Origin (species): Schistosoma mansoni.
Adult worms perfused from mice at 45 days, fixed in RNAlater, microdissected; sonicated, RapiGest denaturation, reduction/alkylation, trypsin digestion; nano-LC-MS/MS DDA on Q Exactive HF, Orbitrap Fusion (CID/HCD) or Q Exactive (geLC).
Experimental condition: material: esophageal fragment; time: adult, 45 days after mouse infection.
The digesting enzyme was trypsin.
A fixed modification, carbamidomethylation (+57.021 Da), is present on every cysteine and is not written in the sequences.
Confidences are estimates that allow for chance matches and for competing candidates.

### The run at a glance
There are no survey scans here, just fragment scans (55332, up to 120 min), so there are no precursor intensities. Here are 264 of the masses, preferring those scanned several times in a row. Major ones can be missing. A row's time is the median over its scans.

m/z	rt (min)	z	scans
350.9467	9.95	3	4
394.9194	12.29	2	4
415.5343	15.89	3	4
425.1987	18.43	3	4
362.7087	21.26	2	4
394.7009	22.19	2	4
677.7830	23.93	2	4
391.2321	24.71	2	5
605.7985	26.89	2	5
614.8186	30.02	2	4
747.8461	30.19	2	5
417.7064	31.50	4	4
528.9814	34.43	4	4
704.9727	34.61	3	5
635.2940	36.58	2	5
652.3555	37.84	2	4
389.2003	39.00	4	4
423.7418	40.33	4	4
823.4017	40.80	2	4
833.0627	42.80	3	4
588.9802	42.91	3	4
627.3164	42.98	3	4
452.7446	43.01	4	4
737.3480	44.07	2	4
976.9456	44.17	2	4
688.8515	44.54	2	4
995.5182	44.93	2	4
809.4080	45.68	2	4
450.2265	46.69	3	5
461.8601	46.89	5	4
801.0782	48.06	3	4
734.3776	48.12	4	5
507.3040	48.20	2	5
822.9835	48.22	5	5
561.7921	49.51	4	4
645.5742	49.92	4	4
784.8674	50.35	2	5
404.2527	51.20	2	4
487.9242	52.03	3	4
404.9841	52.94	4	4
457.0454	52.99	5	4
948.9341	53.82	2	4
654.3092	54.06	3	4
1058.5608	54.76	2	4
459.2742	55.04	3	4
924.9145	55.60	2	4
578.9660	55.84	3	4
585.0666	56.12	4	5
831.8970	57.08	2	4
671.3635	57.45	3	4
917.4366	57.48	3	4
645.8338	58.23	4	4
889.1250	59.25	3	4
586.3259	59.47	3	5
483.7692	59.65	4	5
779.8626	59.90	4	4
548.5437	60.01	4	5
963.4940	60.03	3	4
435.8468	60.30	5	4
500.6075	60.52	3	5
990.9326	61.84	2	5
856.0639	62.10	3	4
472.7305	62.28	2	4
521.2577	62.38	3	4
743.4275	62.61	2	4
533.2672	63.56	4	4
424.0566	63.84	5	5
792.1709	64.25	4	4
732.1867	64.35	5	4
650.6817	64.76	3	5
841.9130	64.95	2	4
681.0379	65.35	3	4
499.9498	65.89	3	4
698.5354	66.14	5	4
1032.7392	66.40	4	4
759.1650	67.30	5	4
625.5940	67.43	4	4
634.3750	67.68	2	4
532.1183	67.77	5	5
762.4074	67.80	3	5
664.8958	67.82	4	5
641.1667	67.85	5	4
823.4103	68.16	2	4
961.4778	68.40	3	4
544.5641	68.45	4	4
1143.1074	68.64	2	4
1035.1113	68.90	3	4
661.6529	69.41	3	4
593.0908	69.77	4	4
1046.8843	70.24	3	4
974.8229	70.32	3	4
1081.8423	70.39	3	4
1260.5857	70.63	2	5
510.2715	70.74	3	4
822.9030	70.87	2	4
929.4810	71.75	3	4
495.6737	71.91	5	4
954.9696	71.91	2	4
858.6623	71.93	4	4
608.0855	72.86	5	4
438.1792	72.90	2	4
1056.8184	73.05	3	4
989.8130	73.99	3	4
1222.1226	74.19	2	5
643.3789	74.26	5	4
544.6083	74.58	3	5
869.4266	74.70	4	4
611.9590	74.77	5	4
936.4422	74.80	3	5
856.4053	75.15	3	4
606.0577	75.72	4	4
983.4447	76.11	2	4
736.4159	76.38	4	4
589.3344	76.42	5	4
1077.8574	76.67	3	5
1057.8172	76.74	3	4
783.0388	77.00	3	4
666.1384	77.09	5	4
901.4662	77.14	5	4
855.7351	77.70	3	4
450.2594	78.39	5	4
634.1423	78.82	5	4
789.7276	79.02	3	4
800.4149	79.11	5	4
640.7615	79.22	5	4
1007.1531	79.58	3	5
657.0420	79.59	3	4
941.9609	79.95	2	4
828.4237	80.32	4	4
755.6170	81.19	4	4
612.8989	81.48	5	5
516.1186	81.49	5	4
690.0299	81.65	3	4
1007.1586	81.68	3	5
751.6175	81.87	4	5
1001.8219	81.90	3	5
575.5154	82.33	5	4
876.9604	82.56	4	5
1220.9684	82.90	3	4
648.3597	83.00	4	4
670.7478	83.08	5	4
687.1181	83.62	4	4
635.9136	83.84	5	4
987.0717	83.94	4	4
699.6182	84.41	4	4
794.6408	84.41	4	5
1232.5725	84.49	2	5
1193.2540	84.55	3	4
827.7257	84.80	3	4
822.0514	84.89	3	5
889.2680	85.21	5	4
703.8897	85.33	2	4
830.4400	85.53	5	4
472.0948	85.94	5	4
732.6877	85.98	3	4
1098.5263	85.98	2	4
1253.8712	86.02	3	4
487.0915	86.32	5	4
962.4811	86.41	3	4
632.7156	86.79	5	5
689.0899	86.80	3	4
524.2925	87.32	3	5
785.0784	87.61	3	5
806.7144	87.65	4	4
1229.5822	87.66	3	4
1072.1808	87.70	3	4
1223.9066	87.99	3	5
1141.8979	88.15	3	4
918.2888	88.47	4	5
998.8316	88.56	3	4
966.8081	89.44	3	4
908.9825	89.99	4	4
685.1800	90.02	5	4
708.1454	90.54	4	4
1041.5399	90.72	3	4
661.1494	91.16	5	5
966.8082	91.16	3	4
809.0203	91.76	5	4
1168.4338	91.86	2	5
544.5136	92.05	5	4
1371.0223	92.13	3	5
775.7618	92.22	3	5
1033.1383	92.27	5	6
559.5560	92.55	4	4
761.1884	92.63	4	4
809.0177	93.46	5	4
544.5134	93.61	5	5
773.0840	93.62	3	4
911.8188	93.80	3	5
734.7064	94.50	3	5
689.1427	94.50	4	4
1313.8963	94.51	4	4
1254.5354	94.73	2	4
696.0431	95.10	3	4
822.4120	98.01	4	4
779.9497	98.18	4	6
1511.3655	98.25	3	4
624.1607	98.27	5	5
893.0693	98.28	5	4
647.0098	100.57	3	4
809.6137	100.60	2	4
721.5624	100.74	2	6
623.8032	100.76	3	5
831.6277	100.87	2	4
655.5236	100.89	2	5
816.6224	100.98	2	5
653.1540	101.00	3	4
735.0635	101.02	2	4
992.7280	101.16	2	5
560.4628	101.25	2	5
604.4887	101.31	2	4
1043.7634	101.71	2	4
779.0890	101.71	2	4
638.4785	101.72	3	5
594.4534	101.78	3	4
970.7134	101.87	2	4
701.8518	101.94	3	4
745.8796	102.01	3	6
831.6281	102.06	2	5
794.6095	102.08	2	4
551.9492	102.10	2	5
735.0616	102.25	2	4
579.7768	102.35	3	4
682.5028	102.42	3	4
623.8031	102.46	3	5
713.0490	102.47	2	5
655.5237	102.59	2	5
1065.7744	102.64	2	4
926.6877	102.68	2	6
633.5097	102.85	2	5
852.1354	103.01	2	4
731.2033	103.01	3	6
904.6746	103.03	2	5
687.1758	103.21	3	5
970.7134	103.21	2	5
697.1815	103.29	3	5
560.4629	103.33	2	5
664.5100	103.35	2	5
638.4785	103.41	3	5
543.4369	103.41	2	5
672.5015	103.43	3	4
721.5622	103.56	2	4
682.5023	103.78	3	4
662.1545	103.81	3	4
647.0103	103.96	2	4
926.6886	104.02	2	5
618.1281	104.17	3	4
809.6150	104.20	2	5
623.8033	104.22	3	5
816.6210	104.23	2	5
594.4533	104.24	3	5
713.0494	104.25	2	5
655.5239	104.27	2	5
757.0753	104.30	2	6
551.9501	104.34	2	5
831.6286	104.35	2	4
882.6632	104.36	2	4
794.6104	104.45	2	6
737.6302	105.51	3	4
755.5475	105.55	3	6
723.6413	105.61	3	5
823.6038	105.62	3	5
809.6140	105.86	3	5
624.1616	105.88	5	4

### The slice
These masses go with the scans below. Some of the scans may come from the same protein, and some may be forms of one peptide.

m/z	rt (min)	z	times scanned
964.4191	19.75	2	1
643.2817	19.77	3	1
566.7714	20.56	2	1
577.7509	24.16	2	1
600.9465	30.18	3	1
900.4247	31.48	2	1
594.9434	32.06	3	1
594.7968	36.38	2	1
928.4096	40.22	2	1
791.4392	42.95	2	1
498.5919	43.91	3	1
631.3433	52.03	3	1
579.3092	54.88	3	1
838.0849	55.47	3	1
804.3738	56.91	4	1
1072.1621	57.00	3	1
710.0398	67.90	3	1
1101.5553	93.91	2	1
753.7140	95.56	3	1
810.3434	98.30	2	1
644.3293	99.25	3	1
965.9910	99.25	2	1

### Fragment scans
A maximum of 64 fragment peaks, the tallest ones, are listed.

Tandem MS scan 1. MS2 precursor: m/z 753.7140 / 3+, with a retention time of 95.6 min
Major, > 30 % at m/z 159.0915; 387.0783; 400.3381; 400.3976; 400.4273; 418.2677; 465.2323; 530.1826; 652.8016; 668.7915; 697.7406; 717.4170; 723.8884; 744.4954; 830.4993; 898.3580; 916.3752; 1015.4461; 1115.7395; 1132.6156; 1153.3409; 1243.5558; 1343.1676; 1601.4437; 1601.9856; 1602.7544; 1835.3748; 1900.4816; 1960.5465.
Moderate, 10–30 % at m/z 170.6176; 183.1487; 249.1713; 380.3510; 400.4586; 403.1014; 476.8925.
Peptide candidates: none found

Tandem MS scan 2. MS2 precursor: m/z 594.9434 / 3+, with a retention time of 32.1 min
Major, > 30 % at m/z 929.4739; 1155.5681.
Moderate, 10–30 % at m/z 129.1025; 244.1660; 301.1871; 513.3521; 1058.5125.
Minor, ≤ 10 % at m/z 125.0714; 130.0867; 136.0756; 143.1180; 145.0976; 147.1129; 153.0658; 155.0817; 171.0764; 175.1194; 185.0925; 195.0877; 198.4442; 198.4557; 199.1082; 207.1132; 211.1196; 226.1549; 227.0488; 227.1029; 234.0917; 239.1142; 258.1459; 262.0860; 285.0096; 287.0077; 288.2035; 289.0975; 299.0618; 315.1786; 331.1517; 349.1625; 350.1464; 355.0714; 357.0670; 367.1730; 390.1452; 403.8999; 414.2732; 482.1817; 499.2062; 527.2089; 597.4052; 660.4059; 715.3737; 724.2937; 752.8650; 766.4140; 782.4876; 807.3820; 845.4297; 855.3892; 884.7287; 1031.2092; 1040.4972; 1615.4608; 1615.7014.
Peptide candidates:
1. TCQTHPEYN[-17.0265]GPTLGPK | 70%
Protein: Transgelin (G4M0V2), if the peptide is right
Identified fragments: {"1155.57": "y11+", "929.47": "y9+", "1058.51": "y10+", "301.19": "y3+", "129.10": "y1-H2O+", "244.17": "y2+", "262.09": "b2+", "239.11": "internal TH", "227.10": "internal PE", "349.16": "internal QTH-H2O", "766.41": "y8+", "130.09": "y1-NH3+", "147.11": "y1+", "136.08": "imm Y", "199.11": "internal PT", "289.10": "internal CQ", "234.09": "a2+", "211.12": "internal TH-CO", "367.17": "internal QTH", "752.87": "y14-NH3++", "414.27": "y4+", "390.15": "b3+", "155.08": "internal GP", "226.15": "y2-H2O+", "1040.50": "y10-H2O+"}

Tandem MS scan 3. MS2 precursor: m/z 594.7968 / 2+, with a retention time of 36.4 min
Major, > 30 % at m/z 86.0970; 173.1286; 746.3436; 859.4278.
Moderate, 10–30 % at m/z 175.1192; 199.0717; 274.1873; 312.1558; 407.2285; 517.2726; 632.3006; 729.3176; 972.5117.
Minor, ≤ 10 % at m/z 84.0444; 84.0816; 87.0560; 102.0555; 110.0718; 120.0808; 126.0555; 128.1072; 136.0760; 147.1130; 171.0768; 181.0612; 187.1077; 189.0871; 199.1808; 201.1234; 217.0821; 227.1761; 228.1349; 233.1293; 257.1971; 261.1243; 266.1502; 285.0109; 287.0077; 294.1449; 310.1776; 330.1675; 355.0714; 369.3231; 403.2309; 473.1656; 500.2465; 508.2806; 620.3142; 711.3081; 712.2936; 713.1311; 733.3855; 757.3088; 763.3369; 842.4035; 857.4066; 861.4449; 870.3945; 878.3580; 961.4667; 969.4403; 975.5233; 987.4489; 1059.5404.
Peptide candidates:
1. ESLLNDNEVR | 99%
Protein: Uncharacterized protein (A0A5K4F0T8)
Identified fragments: {"86.10": "imm L/I", "746.34": "y6+", "859.43": "y7+", "173.13": "internal SL-CO", "517.27": "y4+", "632.30": "y5+", "312.16": "b3-H2O+", "729.32": "y6-NH3+", "972.51": "y8+", "274.19": "y2+", "199.07": "b2-H2O+", "175.12": "y1+", "217.08": "b2+", "201.12": "internal SL", "199.18": "internal LL-CO", "84.04": "imm E-H2O", "102.06": "a1+", "330.17": "b3+", "842.40": "y7-NH3+", "189.09": "a2+", "87.06": "imm N", "473.17": "internal NDNE", "403.23": "y3+", "500.25": "y4-NH3+", "1059.54": "y9+", "227.18": "internal LL", "228.13": "internal LN"}

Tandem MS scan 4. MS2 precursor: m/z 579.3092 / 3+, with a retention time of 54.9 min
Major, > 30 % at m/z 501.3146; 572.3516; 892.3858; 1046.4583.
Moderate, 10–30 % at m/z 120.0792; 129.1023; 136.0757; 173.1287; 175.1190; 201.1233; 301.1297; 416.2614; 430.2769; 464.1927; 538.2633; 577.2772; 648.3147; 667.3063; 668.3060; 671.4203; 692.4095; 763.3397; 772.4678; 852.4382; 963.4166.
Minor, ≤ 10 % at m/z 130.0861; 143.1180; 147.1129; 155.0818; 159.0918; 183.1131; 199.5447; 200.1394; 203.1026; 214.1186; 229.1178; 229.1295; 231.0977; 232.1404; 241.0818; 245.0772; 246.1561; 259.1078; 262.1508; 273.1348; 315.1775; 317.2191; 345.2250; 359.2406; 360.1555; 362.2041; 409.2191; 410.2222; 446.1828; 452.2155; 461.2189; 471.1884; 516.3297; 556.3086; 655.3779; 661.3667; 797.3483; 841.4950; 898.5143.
Peptide candidates:
1. KDIAQVTQCIYALGR | 45%
2. KDIAQVTQCLYALGR | 45%
I/L variants: identical fragment masses.
Protein: Transgelin (G4M0V2)
Identified fragments for the first candidate: {"175.12": "y1+", "852.44": "y7+", "136.08": "imm Y", "416.26": "y4+", "692.41": "y6+", "655.38": "b6+", "556.31": "b5+", "232.14": "y2+", "345.23": "y3+"}
Probable second peptide in the scan: HYYLADEATVAAAIAR, charge 3, m/z 578.97; its peaks: y2+ 246.16, b2+ 301.13, y3+ 359.24, y4+ 430.28, b3+ 464.19, y5+ 501.31, y6+ 572.35, b4+ 577.28, b5+ 648.31, y7+ 671.42, b6+ 763.34, y8+ 772.47, b7+ 892.39, b8+ 963.42

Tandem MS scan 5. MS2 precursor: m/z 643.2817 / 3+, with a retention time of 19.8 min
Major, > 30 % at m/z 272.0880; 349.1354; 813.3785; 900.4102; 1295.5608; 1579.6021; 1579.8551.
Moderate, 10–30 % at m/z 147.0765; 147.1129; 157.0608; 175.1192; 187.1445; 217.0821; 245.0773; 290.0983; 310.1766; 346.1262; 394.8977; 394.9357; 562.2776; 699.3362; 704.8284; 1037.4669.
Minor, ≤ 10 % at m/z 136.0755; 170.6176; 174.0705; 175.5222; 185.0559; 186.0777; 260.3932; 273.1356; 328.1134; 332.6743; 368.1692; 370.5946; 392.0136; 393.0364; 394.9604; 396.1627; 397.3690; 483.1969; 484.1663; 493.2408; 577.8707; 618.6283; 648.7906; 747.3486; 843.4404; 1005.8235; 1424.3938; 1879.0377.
Peptide candidates:
1. SSDETIGSNHSNHCLNR | 99%
Protein: Uncharacterized protein (A0A5K4F0T8)
Identified fragments: {"900.41": "y7+", "1295.56": "y11+", "272.09": "b3-H2O+", "813.38": "y6+", "562.28": "y4+", "245.08": "internal DE", "147.08": "a2+", "175.12": "y1+", "699.34": "y5+", "346.13": "internal DET", "157.06": "b2-H2O+", "1037.47": "y8+", "704.83": "y12++", "290.10": "b3+", "217.08": "internal DE-CO", "328.11": "internal DET-H2O", "396.16": "internal GSNH"}

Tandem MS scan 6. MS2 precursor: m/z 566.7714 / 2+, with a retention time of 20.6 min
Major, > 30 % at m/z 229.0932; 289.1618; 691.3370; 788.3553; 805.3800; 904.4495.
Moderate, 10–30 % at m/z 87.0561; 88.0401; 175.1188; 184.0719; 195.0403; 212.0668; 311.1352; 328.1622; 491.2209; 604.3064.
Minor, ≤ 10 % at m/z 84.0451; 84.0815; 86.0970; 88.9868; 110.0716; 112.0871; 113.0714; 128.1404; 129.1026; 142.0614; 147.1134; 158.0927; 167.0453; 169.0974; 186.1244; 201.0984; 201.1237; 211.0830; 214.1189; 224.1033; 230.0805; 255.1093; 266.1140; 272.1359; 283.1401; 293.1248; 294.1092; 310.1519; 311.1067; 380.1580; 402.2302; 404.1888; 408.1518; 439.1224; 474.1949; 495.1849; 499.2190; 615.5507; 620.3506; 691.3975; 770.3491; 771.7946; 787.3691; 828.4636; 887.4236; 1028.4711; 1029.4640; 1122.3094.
Peptide candidates:
1. NNVNSLSDNR | 99%
Protein: Uncharacterized protein (A0A5K4F0T8)
Identified fragments: {"805.38": "y7+", "229.09": "b2+", "289.16": "y2+", "904.45": "y8+", "691.34": "y6+", "788.36": "y7-NH3+", "491.22": "y4+", "212.07": "b2-NH3+", "87.06": "a1+", "328.16": "b3+", "604.31": "y5+", "311.14": "b3-NH3+", "88.04": "imm D", "175.12": "y1+", "86.10": "imm L/I", "272.14": "y2-NH3+", "787.37": "y7-H2O+", "186.12": "internal NV-CO", "201.10": "a2+", "474.19": "y4-NH3+", "887.42": "y8-NH3+", "404.19": "y3+", "214.12": "internal NV", "158.09": "y1-NH3+", "211.08": "b2-H2O+", "310.15": "b3-H2O+", "112.09": "imm R-NH3", "201.12": "internal SL"}

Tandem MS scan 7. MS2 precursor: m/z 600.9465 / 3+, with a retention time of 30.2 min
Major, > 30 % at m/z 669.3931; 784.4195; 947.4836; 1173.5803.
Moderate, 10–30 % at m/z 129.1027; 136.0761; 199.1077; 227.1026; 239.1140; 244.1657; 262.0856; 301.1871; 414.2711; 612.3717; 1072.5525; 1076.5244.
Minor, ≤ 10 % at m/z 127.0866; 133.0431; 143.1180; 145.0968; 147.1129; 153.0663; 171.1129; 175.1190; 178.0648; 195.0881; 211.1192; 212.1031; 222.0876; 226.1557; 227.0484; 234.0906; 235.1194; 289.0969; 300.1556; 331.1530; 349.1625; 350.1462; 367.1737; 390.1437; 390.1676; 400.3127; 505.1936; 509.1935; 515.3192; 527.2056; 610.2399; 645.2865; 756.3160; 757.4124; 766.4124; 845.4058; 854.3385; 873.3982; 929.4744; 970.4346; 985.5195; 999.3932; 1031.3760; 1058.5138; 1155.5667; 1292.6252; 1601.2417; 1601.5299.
Peptide candidates:
1. TCQTHPEYN[+0.9840]GPTLGPK | 98%
Protein: Transgelin (G4M0V2)
Identified fragments: {"1173.58": "y11+", "669.39": "y7+", "784.42": "y8+", "947.48": "y9+", "301.19": "y3+", "612.37": "y6+", "136.08": "imm Y", "1076.52": "y10+", "227.10": "internal PE", "262.09": "b2+", "244.17": "y2+", "199.11": "internal PT", "129.10": "y1-H2O+", "239.11": "internal TH", "414.27": "y4+", "1155.57": "y11-H2O+", "234.09": "a2+", "349.16": "internal QTH-H2O", "527.21": "internal CQTH", "854.34": "b7+", "367.17": "internal QTH", "235.12": "internal HP", "226.16": "y2-H2O+", "143.12": "internal LG-CO", "390.17": "internal PEY", "289.10": "internal CQ", "147.11": "y1+", "1292.63": "y12-H2O+", "515.32": "y5+", "171.11": "internal LG", "505.19": "internal PEYN[+0.9840]", "133.04": "imm C(cam)", "390.14": "b3+", "610.24": "b5-H2O+", "211.12": "internal TH-CO", "1058.51": "y10-H2O+", "929.47": "y9-H2O+", "999.39": "b8-H2O+", "766.41": "y8-H2O+"}

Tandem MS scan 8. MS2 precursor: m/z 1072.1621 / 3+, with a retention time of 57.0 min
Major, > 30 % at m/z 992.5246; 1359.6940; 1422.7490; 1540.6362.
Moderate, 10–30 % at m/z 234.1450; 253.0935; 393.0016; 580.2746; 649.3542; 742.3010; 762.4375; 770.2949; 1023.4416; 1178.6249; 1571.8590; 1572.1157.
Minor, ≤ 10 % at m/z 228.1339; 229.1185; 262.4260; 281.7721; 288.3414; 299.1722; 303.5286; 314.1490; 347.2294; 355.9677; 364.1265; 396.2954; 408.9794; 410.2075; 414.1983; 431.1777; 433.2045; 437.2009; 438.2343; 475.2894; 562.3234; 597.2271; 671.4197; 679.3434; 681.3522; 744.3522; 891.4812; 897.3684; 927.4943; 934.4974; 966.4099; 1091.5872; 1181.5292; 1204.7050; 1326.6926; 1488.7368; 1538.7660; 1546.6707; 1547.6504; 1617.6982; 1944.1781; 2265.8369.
Peptide candidates:
1. DLDSSDHPVTENTEHDPFSVTELSSQLSK | 99%
Protein: Uncharacterized protein (A0A5K4F0T8)
Identified fragments: {"1422.75": "y13+", "992.52": "y9+", "1540.64": "b14+", "770.29": "b7+", "253.09": "internal DH", "742.30": "a7+", "649.35": "y6+", "234.15": "y2+", "1178.62": "y11+", "762.44": "y7+", "966.41": "b9+", "229.12": "b2+", "1091.59": "y10+", "562.32": "y5+", "347.23": "y3+", "891.48": "y8+", "475.29": "y4+", "431.18": "b4+"}
Probable second peptide in the scan: AINDLADSYGQEWTYNQR, charge 2, m/z 1072.49; its peaks: b3+ 299.17, b4+ 414.20, y9+ 1181.53, y13+ 1617.70

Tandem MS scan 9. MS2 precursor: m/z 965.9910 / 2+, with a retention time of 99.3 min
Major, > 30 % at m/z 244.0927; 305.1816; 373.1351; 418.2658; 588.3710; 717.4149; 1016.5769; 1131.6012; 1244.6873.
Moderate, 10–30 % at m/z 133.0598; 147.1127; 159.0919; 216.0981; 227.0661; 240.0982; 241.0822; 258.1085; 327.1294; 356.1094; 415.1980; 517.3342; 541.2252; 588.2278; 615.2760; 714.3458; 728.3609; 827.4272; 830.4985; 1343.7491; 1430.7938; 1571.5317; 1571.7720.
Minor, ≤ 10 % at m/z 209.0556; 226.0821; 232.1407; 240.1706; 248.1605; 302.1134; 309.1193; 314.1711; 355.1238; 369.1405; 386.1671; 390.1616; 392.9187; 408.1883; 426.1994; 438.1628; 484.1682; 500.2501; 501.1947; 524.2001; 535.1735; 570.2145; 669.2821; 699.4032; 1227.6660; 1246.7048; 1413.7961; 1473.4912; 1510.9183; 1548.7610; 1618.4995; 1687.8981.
Peptide candidates:
1. DQEQSVLDWIEAVLGTK | 99%
Protein: Transgelin (G4M0V2)
Identified fragments: {"1244.69": "y11+", "244.09": "b2+", "1131.60": "y10+", "418.27": "y4+", "1016.58": "y9+", "717.41": "y7+", "588.37": "y6+", "373.14": "b3+", "305.18": "y3+", "1430.79": "y13+", "830.50": "y8+", "517.33": "y5+", "1343.75": "y12+", "258.11": "internal QE", "227.07": "b2-NH3+", "240.10": "internal QE-H2O", "588.23": "b5+", "216.10": "a2+", "415.20": "internal LDW", "159.09": "imm W", "356.11": "b3-NH3+", "147.11": "y1+", "570.21": "b5-H2O+", "226.08": "b2-H2O+", "248.16": "y2+", "355.12": "b3-H2O+", "501.19": "b4+", "699.40": "y7-H2O+", "314.17": "internal IEA", "484.17": "b4-NH3+", "669.28": "b6-H2O+", "500.25": "internal WIEA", "302.11": "internal DW", "1687.90": "y15+", "386.17": "internal QEQ", "1227.67": "y11-NH3+"}

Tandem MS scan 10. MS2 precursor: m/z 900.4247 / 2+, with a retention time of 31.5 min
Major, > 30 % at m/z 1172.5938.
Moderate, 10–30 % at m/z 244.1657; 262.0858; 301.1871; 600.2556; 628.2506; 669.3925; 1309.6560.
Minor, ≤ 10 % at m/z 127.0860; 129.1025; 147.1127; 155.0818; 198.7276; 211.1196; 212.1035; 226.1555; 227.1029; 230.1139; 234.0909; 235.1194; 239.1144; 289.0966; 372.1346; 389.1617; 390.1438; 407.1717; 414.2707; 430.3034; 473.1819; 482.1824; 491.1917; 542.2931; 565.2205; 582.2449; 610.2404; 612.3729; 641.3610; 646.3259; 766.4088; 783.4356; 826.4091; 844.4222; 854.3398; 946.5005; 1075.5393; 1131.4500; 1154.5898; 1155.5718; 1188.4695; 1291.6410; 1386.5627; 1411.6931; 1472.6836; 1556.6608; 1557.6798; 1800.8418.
Compared with scan 7, this peptide measures about 0.98 Da lighter. The peaks in common include scan 7's b3+, b7+, y1+, y2+, y3+, y4+, y6+ and y7+. Shifted by that mass: scan 7's y8+ to 783.44, y9+ to 946.50, y10+ to 1075.54, y11+ to 1172.59.
Peptide candidates:
1. TCQTHPEYNGPTLGPK | 99%
Protein: Transgelin (G4M0V2)
Identified fragments: {"1172.59": "y11+", "301.19": "y3+", "600.26": "a5+", "628.25": "b5+", "262.09": "b2+", "244.17": "y2+", "1309.66": "y12+", "669.39": "y7+", "946.50": "y9+", "610.24": "b5-H2O+", "491.19": "b4+", "783.44": "y8+", "473.18": "b4-H2O+", "612.37": "y6+", "390.14": "b3+", "1075.54": "y10+", "129.10": "y1-H2O+", "414.27": "y4+", "147.11": "y1+", "1131.45": "b9+", "1155.57": "y11-NH3+", "226.16": "y2-H2O+", "230.11": "internal QT", "239.11": "internal TH", "155.08": "internal GP", "289.10": "internal CQ", "1291.64": "y12-H2O+", "127.09": "internal GP-CO", "854.34": "b7+", "372.13": "b3-H2O+", "235.12": "internal HP", "234.09": "a2+", "211.12": "internal TH-CO", "1154.59": "y11-H2O+", "766.41": "y8-NH3+", "646.33": "y12-H2O++", "212.10": "internal QT-H2O", "227.10": "internal PE", "1386.56": "b12+", "1188.47": "b10+"}

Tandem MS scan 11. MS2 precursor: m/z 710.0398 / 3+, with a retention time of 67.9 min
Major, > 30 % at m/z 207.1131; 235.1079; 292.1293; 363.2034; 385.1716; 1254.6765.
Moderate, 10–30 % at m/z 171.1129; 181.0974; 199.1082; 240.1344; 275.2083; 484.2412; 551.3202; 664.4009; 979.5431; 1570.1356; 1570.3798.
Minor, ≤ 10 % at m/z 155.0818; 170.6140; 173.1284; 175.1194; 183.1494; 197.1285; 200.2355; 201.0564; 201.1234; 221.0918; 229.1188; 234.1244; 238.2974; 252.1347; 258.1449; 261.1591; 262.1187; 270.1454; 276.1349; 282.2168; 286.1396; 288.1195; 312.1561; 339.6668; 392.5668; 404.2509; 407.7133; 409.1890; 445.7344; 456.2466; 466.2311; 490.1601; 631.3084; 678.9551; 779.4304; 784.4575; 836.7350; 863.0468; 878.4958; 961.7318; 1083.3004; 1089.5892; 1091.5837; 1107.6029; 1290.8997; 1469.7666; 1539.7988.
Peptide candidates:
1. AYGVPTADVFQTVDLFEKK | 99%
Protein: Transgelin (G4M0V2)
Identified fragments: {"292.13": "b3+", "207.11": "a2+", "235.11": "b2+", "1254.68": "y10+", "385.17": "internal PTAD", "664.40": "y5+", "979.54": "y8+", "484.24": "internal PTADV", "275.21": "y2+", "199.11": "internal PT", "181.10": "internal PT-H2O", "551.32": "y4+", "171.11": "internal PT-CO", "240.13": "internal EK-H2O", "779.43": "y6+", "1107.60": "y9+", "878.50": "y7+", "1539.80": "y13+", "252.13": "internal PTA-H2O", "258.14": "internal EK", "631.31": "internal PTADVF", "288.12": "internal TAD", "270.15": "internal PTA", "261.16": "internal LF", "197.13": "internal VP", "1089.59": "y9-H2O+", "173.13": "internal TV-CO", "221.09": "internal YG", "404.25": "y3+", "276.13": "internal FQ", "201.12": "internal TV", "286.14": "internal ADV", "229.12": "internal DL"}

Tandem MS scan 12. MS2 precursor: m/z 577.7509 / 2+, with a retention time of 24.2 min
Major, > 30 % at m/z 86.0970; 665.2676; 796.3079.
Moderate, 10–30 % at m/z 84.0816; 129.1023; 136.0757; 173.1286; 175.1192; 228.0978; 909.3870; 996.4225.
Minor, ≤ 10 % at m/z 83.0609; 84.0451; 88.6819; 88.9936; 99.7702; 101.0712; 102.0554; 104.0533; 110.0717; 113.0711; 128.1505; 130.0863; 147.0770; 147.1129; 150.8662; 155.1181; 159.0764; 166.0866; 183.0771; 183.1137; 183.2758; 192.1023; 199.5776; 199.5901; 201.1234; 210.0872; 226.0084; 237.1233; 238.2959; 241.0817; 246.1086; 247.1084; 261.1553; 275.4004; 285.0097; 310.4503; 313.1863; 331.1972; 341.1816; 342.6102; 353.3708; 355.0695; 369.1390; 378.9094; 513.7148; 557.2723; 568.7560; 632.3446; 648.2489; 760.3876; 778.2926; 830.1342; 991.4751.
Peptide candidates:
1. ASSIMSCQDR | 99%
Protein: Uncharacterized protein (A0A5K4F0T8)
Identified fragments: {"796.31": "y6+", "665.27": "y5+", "86.10": "imm L/I", "228.10": "b3-H2O+", "173.13": "internal SI-CO", "175.12": "y1+", "996.42": "y8+", "909.39": "y7+", "246.11": "b3+", "104.05": "imm M", "159.08": "b2+", "84.05": "imm Q-NH3", "201.12": "internal SI", "778.29": "y6-H2O+", "341.18": "b4-H2O+", "183.11": "internal SI-H2O", "101.07": "imm Q"}

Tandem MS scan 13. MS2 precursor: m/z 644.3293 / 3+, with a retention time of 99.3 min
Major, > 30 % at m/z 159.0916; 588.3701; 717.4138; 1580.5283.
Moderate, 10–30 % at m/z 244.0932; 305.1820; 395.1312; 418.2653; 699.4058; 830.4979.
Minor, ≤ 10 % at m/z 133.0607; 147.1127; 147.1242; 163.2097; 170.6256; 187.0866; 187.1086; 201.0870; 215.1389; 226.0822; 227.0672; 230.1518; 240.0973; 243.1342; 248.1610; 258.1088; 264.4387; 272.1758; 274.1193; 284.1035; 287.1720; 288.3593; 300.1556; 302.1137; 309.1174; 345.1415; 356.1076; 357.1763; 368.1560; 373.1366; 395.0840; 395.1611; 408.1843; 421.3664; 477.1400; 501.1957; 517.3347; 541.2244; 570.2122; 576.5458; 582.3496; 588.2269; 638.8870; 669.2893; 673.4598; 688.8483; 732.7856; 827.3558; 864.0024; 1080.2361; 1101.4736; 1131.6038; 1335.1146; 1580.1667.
Same neutral mass as scan 9, in a different charge state and at about the same time. The peaks in common include that scan's y2+, y3+, y4+, y5+, y6+, y7+, y8+ and y10+.
Peptide candidates:
1. DQEQSVLDWIEAVLGTK | 99%
Protein: Transgelin (G4M0V2)
Identified fragments: {"717.41": "y7+", "159.09": "imm W", "588.37": "y6+", "418.27": "y4+", "830.50": "y8+", "305.18": "y3+", "699.41": "y7-H2O+", "244.09": "b2+", "517.33": "y5+", "373.14": "b3+", "147.11": "y1+", "1131.60": "y10+", "669.29": "b6-H2O+", "588.23": "b5+", "300.16": "internal EAV", "258.11": "internal QE", "248.16": "y2+", "570.21": "b5-H2O+", "1101.47": "b9+", "302.11": "internal DW", "227.07": "b2-NH3+", "501.20": "b4+", "187.11": "internal SV", "274.12": "internal DW-CO", "356.11": "b3-NH3+", "240.10": "internal QE-H2O", "201.09": "internal EA", "243.13": "internal IE", "226.08": "b2-H2O+", "215.14": "internal IE-CO", "345.14": "a3+", "287.17": "y3-H2O+", "230.15": "y2-H2O+"}

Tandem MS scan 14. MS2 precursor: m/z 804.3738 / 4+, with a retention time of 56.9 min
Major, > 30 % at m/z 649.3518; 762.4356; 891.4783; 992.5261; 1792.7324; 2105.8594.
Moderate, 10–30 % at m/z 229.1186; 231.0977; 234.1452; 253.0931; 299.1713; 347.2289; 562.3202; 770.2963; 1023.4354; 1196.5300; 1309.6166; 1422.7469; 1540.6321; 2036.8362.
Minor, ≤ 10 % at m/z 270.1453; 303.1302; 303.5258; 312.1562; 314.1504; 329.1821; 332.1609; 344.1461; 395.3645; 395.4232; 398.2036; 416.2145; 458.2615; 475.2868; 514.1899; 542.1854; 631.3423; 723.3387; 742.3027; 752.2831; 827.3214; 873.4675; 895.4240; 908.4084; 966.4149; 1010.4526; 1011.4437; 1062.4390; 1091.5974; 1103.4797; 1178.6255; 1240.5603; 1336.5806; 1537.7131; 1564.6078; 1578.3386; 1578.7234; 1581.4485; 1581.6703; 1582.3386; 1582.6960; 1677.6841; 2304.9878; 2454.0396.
The same neutral mass as scan 8, at another charge and at about the same time. The peaks in common include scan 8's y5+, y6+, y7+, y8+, y9+, y10+, y11+ and y13+.
Peptide candidates:
1. DLDSSDHPVTENTEHDPFSVTELSSQLSK | 99%
Protein: Uncharacterized protein (A0A5K4F0T8)
Identified fragments: {"649.35": "y6+", "762.44": "y7+", "992.53": "y9+", "1792.73": "b16+", "2105.86": "b19-H2O+", "891.48": "y8+", "562.32": "y5+", "1540.63": "b14+", "770.30": "b7+", "1422.75": "y13+", "234.15": "y2+", "231.10": "internal TE", "347.23": "y3+", "229.12": "b2+", "253.09": "internal DH", "2036.84": "b18+", "742.30": "a7+", "966.41": "b9+", "314.15": "internal PFS-H2O", "873.47": "y8-H2O+", "303.13": "internal SSQ", "416.21": "internal LSSQ", "1062.44": "b19++", "344.15": "b3+", "458.26": "y4-NH3+", "1677.68": "b15+", "631.34": "y6-H2O+", "1178.63": "y11+", "752.28": "b7-H2O+", "475.29": "y4+", "329.18": "internal SQL", "332.16": "internal PFS", "1091.60": "y10+"}

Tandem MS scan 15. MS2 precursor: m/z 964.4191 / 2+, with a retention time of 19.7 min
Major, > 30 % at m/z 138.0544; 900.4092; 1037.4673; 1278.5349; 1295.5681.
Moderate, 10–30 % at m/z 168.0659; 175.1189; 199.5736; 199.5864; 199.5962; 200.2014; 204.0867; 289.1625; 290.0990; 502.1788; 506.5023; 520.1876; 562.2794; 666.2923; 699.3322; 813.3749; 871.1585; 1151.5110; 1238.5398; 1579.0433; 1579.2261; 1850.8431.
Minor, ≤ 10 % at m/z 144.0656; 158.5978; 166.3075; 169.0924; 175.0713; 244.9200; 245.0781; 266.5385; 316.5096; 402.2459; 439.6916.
The same neutral mass as scan 5, in a different charge state and at about the same time. The peaks in common include scan 5's b3+, y1+, y4+, y5+, y6+, y7+, y8+ and y11+.
Peptide candidates:
1. SSDETIGSNHSNHCLNR | 99%
Protein: Uncharacterized protein (A0A5K4F0T8)
Identified fragments: {"1295.57": "y11+", "900.41": "y7+", "1278.53": "y11-NH3+", "1037.47": "y8+", "813.37": "y6+", "1238.54": "y10+", "699.33": "y5+", "562.28": "y4+", "1151.51": "y9+", "175.12": "y1+", "520.19": "b5+", "289.16": "y2+", "502.18": "b5-H2O+", "290.10": "b3+", "402.25": "y3+", "245.08": "internal DE", "175.07": "b2+"}

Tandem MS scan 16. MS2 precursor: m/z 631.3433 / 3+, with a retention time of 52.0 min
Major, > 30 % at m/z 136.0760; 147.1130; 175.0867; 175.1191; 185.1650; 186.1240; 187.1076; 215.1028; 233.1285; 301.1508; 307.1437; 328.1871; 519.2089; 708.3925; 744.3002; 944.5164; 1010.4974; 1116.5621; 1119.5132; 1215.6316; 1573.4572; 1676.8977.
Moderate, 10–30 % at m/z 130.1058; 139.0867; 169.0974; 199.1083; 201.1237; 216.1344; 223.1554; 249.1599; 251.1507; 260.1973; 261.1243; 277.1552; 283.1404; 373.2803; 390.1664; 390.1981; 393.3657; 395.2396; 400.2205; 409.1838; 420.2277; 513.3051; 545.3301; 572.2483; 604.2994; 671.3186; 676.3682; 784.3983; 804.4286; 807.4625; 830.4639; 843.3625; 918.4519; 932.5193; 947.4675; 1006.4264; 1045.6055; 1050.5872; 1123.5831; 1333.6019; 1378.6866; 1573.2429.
Peptide candidates:
1. GKDVLYVGDHVYGDILK with an M+1 precursor | 90%
Protein: Putative cytosolic purine 5-nucleotidase (A0A3Q0KP95)
Identified fragments: {"147.11": "y1+", "1116.56": "y10+", "708.39": "y6+", "136.08": "imm Y", "186.12": "b2+", "328.19": "internal DVL", "301.15": "b3+", "1215.63": "y11+", "944.52": "y8+", "260.20": "y2+", "545.33": "y5+", "169.10": "b2-NH3+", "400.22": "b4+", "283.14": "b3-H2O+", "807.46": "y7+", "409.18": "internal VGDH", "1378.69": "y12+", "676.37": "b6+", "513.31": "b5+", "373.28": "y3+"}

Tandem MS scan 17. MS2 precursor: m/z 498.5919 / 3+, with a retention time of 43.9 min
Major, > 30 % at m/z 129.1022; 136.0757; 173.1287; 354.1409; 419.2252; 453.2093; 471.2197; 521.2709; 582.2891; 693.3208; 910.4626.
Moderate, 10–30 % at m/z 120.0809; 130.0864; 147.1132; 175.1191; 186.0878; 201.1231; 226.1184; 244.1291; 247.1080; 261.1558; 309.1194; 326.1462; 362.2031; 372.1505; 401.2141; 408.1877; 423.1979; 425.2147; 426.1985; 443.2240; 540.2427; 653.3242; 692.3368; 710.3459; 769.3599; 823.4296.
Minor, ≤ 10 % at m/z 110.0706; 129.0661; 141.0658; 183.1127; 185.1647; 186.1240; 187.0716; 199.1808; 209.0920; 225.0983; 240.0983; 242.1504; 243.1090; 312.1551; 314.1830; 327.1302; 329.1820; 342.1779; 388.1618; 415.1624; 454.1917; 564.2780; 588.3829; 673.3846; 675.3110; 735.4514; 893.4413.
Peptide candidates:
1. EGANVISLQYGTNK | 99%
Protein: Transgelin (G4M0V2)
Identified fragments: {"582.29": "y5+", "453.21": "b5-H2O+", "419.23": "y4+", "136.08": "imm Y", "693.32": "y6-NH3+", "129.10": "y1-H2O+", "910.46": "y8+", "354.14": "b4-H2O+", "173.13": "internal IS-CO", "471.22": "b5+", "261.16": "y2+", "653.32": "b7-H2O+", "692.34": "y6-H2O+", "710.35": "y6+", "201.12": "internal IS", "401.21": "y4-H2O+", "147.11": "y1+", "372.15": "b4+", "362.20": "y3+", "244.13": "y2-NH3+", "186.09": "internal AN", "443.22": "a5+", "130.09": "y1-NH3+", "823.43": "y7+", "564.28": "y5-H2O+", "893.44": "y8-NH3+", "183.11": "internal IS-H2O", "242.15": "internal LQ", "187.07": "b2+", "454.19": "b5-NH3+", "243.11": "internal GAN", "329.18": "internal SLQ", "342.18": "internal GANV", "129.07": "internal GA", "240.10": "b3-H2O+"}

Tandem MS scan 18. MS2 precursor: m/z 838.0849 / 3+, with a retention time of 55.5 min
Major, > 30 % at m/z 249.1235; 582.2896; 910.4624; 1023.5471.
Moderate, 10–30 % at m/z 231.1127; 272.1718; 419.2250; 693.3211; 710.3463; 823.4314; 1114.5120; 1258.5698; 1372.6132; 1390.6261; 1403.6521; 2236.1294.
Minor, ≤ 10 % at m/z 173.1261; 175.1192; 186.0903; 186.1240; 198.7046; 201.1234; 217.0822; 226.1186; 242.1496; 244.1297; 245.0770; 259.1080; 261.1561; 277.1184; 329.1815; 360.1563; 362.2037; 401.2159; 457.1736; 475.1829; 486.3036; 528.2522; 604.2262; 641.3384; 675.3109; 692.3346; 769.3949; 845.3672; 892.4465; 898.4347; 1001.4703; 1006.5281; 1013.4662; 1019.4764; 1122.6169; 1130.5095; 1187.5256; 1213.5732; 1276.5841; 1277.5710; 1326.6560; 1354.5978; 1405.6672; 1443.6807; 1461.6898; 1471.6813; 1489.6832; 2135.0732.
Compared with scan 17, this peptide measures about 1018.48 Da heavier. Recurring here: scan 17's y2+, y3+, y4+, y5+, y6+, y7+ and y8+. Shifted by that mass: that scan's b4+ to 1390.63 (b12+ here), b5+ to 1489.68 (b13+ here).
Peptide candidates:
1. EFTDEQLREGANVISLQYGTNK | 99%
Protein: Transgelin (G4M0V2)
Identified fragments: {"910.46": "y8+", "1023.55": "y9+", "249.12": "a2+", "582.29": "y5+", "1372.61": "b12-H2O+", "419.23": "y4+", "823.43": "y7+", "710.35": "y6+", "2236.13": "y20+", "693.32": "y6-NH3+", "1390.63": "b12+", "1258.57": "b11-H2O+", "1187.53": "b10-H2O+", "277.12": "b2+", "1001.47": "b8-H2O+", "1461.69": "a13+", "261.16": "y2+", "1489.68": "b13+", "360.16": "b3-H2O+", "892.45": "y8-H2O+", "604.23": "b5-H2O+", "259.11": "b2-H2O+", "475.18": "b4-H2O+", "2135.07": "y19+", "362.20": "y3+", "1122.62": "y10+", "201.12": "internal IS", "217.08": "internal TD", "401.22": "y4-H2O+", "329.18": "internal SLQ", "692.33": "y6-H2O+", "242.15": "internal QL", "1276.58": "b11+", "1471.68": "b13-H2O+", "245.08": "internal DE", "1019.48": "b8+", "1130.51": "b9-H2O+", "845.37": "b7-H2O+", "1006.53": "y9-NH3+", "244.13": "y2-NH3+"}

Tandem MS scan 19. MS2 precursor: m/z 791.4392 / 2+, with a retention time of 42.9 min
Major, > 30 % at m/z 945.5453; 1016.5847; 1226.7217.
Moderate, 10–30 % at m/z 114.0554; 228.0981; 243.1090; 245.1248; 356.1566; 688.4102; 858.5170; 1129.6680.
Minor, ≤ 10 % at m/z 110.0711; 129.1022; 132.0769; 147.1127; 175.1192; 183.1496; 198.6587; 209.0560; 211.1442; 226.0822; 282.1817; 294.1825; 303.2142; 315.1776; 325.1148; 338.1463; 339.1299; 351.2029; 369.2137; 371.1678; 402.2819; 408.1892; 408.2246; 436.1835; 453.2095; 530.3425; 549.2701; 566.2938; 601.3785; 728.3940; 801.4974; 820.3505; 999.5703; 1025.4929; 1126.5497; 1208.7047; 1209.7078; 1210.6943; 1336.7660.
Peptide candidates:
1. [+42.0106]-ANQPLASGLSAQVKR | 99%
Protein: Transgelin (G4M0V2)
Identified fragments: {"1226.72": "y12+", "945.55": "y9+", "1016.58": "y10+", "858.52": "y8+", "228.10": "b2+", "1129.67": "y11+", "114.06": "b1+", "243.11": "internal NQ", "356.16": "b3+", "688.41": "y6+", "175.12": "y1+", "453.21": "b4+", "183.15": "internal PL-CO", "801.50": "y7+", "211.14": "internal PL", "339.13": "b3-NH3+", "601.38": "y5+", "282.18": "internal PLA", "1209.71": "y12-H2O+ M+1", "549.27": "b5-NH3+", "1208.70": "y12-H2O+", "566.29": "b5+", "436.18": "b4-NH3+", "402.28": "y3+", "303.21": "y2+", "530.34": "y4+", "369.21": "internal PLAS", "338.15": "b3-H2O+", "1336.77": "y13-H2O+"}

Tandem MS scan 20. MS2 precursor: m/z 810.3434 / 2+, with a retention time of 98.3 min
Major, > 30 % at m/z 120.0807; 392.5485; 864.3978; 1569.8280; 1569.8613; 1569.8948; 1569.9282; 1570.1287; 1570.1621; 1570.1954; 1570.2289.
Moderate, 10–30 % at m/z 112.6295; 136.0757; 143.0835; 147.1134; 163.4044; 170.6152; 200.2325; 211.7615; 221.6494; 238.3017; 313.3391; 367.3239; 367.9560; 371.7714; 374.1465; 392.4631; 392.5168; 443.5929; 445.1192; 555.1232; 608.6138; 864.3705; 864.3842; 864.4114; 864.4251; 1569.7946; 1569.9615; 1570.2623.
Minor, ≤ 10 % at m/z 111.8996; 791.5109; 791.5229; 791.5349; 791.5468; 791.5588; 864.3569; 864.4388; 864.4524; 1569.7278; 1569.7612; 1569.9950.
Peptide candidates: no peptide assigned

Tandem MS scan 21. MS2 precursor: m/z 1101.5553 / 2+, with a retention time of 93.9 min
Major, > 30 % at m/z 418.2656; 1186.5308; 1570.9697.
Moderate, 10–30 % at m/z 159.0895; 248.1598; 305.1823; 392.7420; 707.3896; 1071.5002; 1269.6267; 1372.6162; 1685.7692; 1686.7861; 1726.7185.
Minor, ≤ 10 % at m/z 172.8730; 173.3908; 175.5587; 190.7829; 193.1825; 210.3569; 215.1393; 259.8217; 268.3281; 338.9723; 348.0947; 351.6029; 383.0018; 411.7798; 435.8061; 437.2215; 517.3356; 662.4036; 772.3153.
Against scan 9, this peptide measures about 271.13 Da heavier. Shared peaks include that scan's y2+, y3+, y4+ and y5+. Moved by the same mass: scan 9's b4+ to 772.32 (b6+ here).
Peptide candidates:
1. DRDQEQSVLDWIEAVLGTK | 90%
Protein: Transgelin (G4M0V2)
Identified fragments: {"1186.53": "b10+", "418.27": "y4+", "1071.50": "b9+", "305.18": "y3+", "1686.79": "b14+ M+1", "248.16": "y2+", "1372.62": "b11+", "707.39": "y13-NH3++", "1685.77": "b14+", "159.09": "imm W", "517.34": "y5+", "772.32": "b6+"}

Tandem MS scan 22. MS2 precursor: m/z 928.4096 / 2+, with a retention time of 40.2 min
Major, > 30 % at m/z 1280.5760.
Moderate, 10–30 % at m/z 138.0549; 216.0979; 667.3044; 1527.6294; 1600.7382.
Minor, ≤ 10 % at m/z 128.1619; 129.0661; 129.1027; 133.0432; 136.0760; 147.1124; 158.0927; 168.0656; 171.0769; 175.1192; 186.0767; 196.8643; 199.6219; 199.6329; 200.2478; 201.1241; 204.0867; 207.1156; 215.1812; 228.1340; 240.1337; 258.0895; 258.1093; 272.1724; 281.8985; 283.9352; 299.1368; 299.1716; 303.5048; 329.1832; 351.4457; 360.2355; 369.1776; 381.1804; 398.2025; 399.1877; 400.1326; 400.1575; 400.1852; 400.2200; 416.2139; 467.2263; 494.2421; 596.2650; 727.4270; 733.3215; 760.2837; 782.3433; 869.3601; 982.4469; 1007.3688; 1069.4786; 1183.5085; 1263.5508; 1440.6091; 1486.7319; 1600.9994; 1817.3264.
Peptide candidates:
1. TNLSCPNSLSDAEYER | 99%
Protein: ferroxidase (G4M097)
Identified fragments: {"1280.58": "y11+", "216.10": "b2+", "1527.63": "y13+", "667.30": "y5+", "982.45": "y8+", "869.36": "y7+", "329.18": "b3+", "1440.61": "y12+", "175.12": "y1+", "1069.48": "y9+", "1263.55": "y11-NH3+", "1183.51": "y10+", "467.23": "y3+", "136.08": "imm Y", "398.20": "b4-H2O+", "158.09": "y1-NH3+", "782.34": "y6+", "596.27": "y4+", "416.21": "b4+", "201.12": "internal LS", "228.13": "internal NL", "399.19": "b4-NH3+", "258.09": "internal CP", "299.14": "internal PNS", "133.04": "imm C(cam)"}

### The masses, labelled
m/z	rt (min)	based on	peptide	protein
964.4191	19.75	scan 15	SSDETIGSNHSNHCLNR	Uncharacterized protein (A0A5K4F0T8)
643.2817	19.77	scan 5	SSDETIGSNHSNHCLNR	Uncharacterized protein (A0A5K4F0T8)
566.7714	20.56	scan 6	NNVNSLSDNR	Uncharacterized protein (A0A5K4F0T8)
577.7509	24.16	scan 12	ASSIMSCQDR	Uncharacterized protein (A0A5K4F0T8)
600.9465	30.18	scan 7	TCQTHPEYN[+0.9840]GPTLGPK	Transgelin (G4M0V2)
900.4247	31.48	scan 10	TCQTHPEYNGPTLGPK	Transgelin (G4M0V2)
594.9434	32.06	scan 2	TCQTHPEYN[-17.0265]GPTLGPK (uncertain)	Transgelin (G4M0V2), if the peptide is right
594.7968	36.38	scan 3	ESLLNDNEVR	Uncharacterized protein (A0A5K4F0T8)
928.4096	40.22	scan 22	TNLSCPNSLSDAEYER	ferroxidase (G4M097)
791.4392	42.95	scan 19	[+42.0106]-ANQPLASGLSAQVKR	Transgelin (G4M0V2)
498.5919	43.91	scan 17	EGANVISLQYGTNK	Transgelin (G4M0V2)
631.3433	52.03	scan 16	GKDVLYVGDHVYGDILK with an M+1 precursor	Putative cytosolic purine 5-nucleotidase (A0A3Q0KP95)
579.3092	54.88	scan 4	KDIAQVTQCIYALGR (I or L uncertain)	Transgelin (G4M0V2)
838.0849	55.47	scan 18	EFTDEQLREGANVISLQYGTNK	Transgelin (G4M0V2)
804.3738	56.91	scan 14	DLDSSDHPVTENTEHDPFSVTELSSQLSK	Uncharacterized protein (A0A5K4F0T8)
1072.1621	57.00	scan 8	DLDSSDHPVTENTEHDPFSVTELSSQLSK	Uncharacterized protein (A0A5K4F0T8)
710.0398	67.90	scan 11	AYGVPTADVFQTVDLFEKK	Transgelin (G4M0V2)
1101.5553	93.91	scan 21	DRDQEQSVLDWIEAVLGTK	Transgelin (G4M0V2)
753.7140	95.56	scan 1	unknown	-
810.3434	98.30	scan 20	unknown	-
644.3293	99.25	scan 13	DQEQSVLDWIEAVLGTK	Transgelin (G4M0V2)
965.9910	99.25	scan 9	DQEQSVLDWIEAVLGTK	Transgelin (G4M0V2)

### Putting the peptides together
- Scans 3, 5, 6, 8, 12, 14 and 15: 5 peptides of Uncharacterized protein (A0A5K4F0T8). These scans cover residues 242-251, 284-312, 319-335, 567-576 and 638-647 of its 669 residues.
- Scans 4, 7, 9, 10, 11, 13, 17, 18, 19 and 21: 8 peptides of Transgelin (G4M0V2). These scans cover residues 2-16, 23-41, 96-144 and 152-173 of its 190 residues. Scan 2 may belong here too.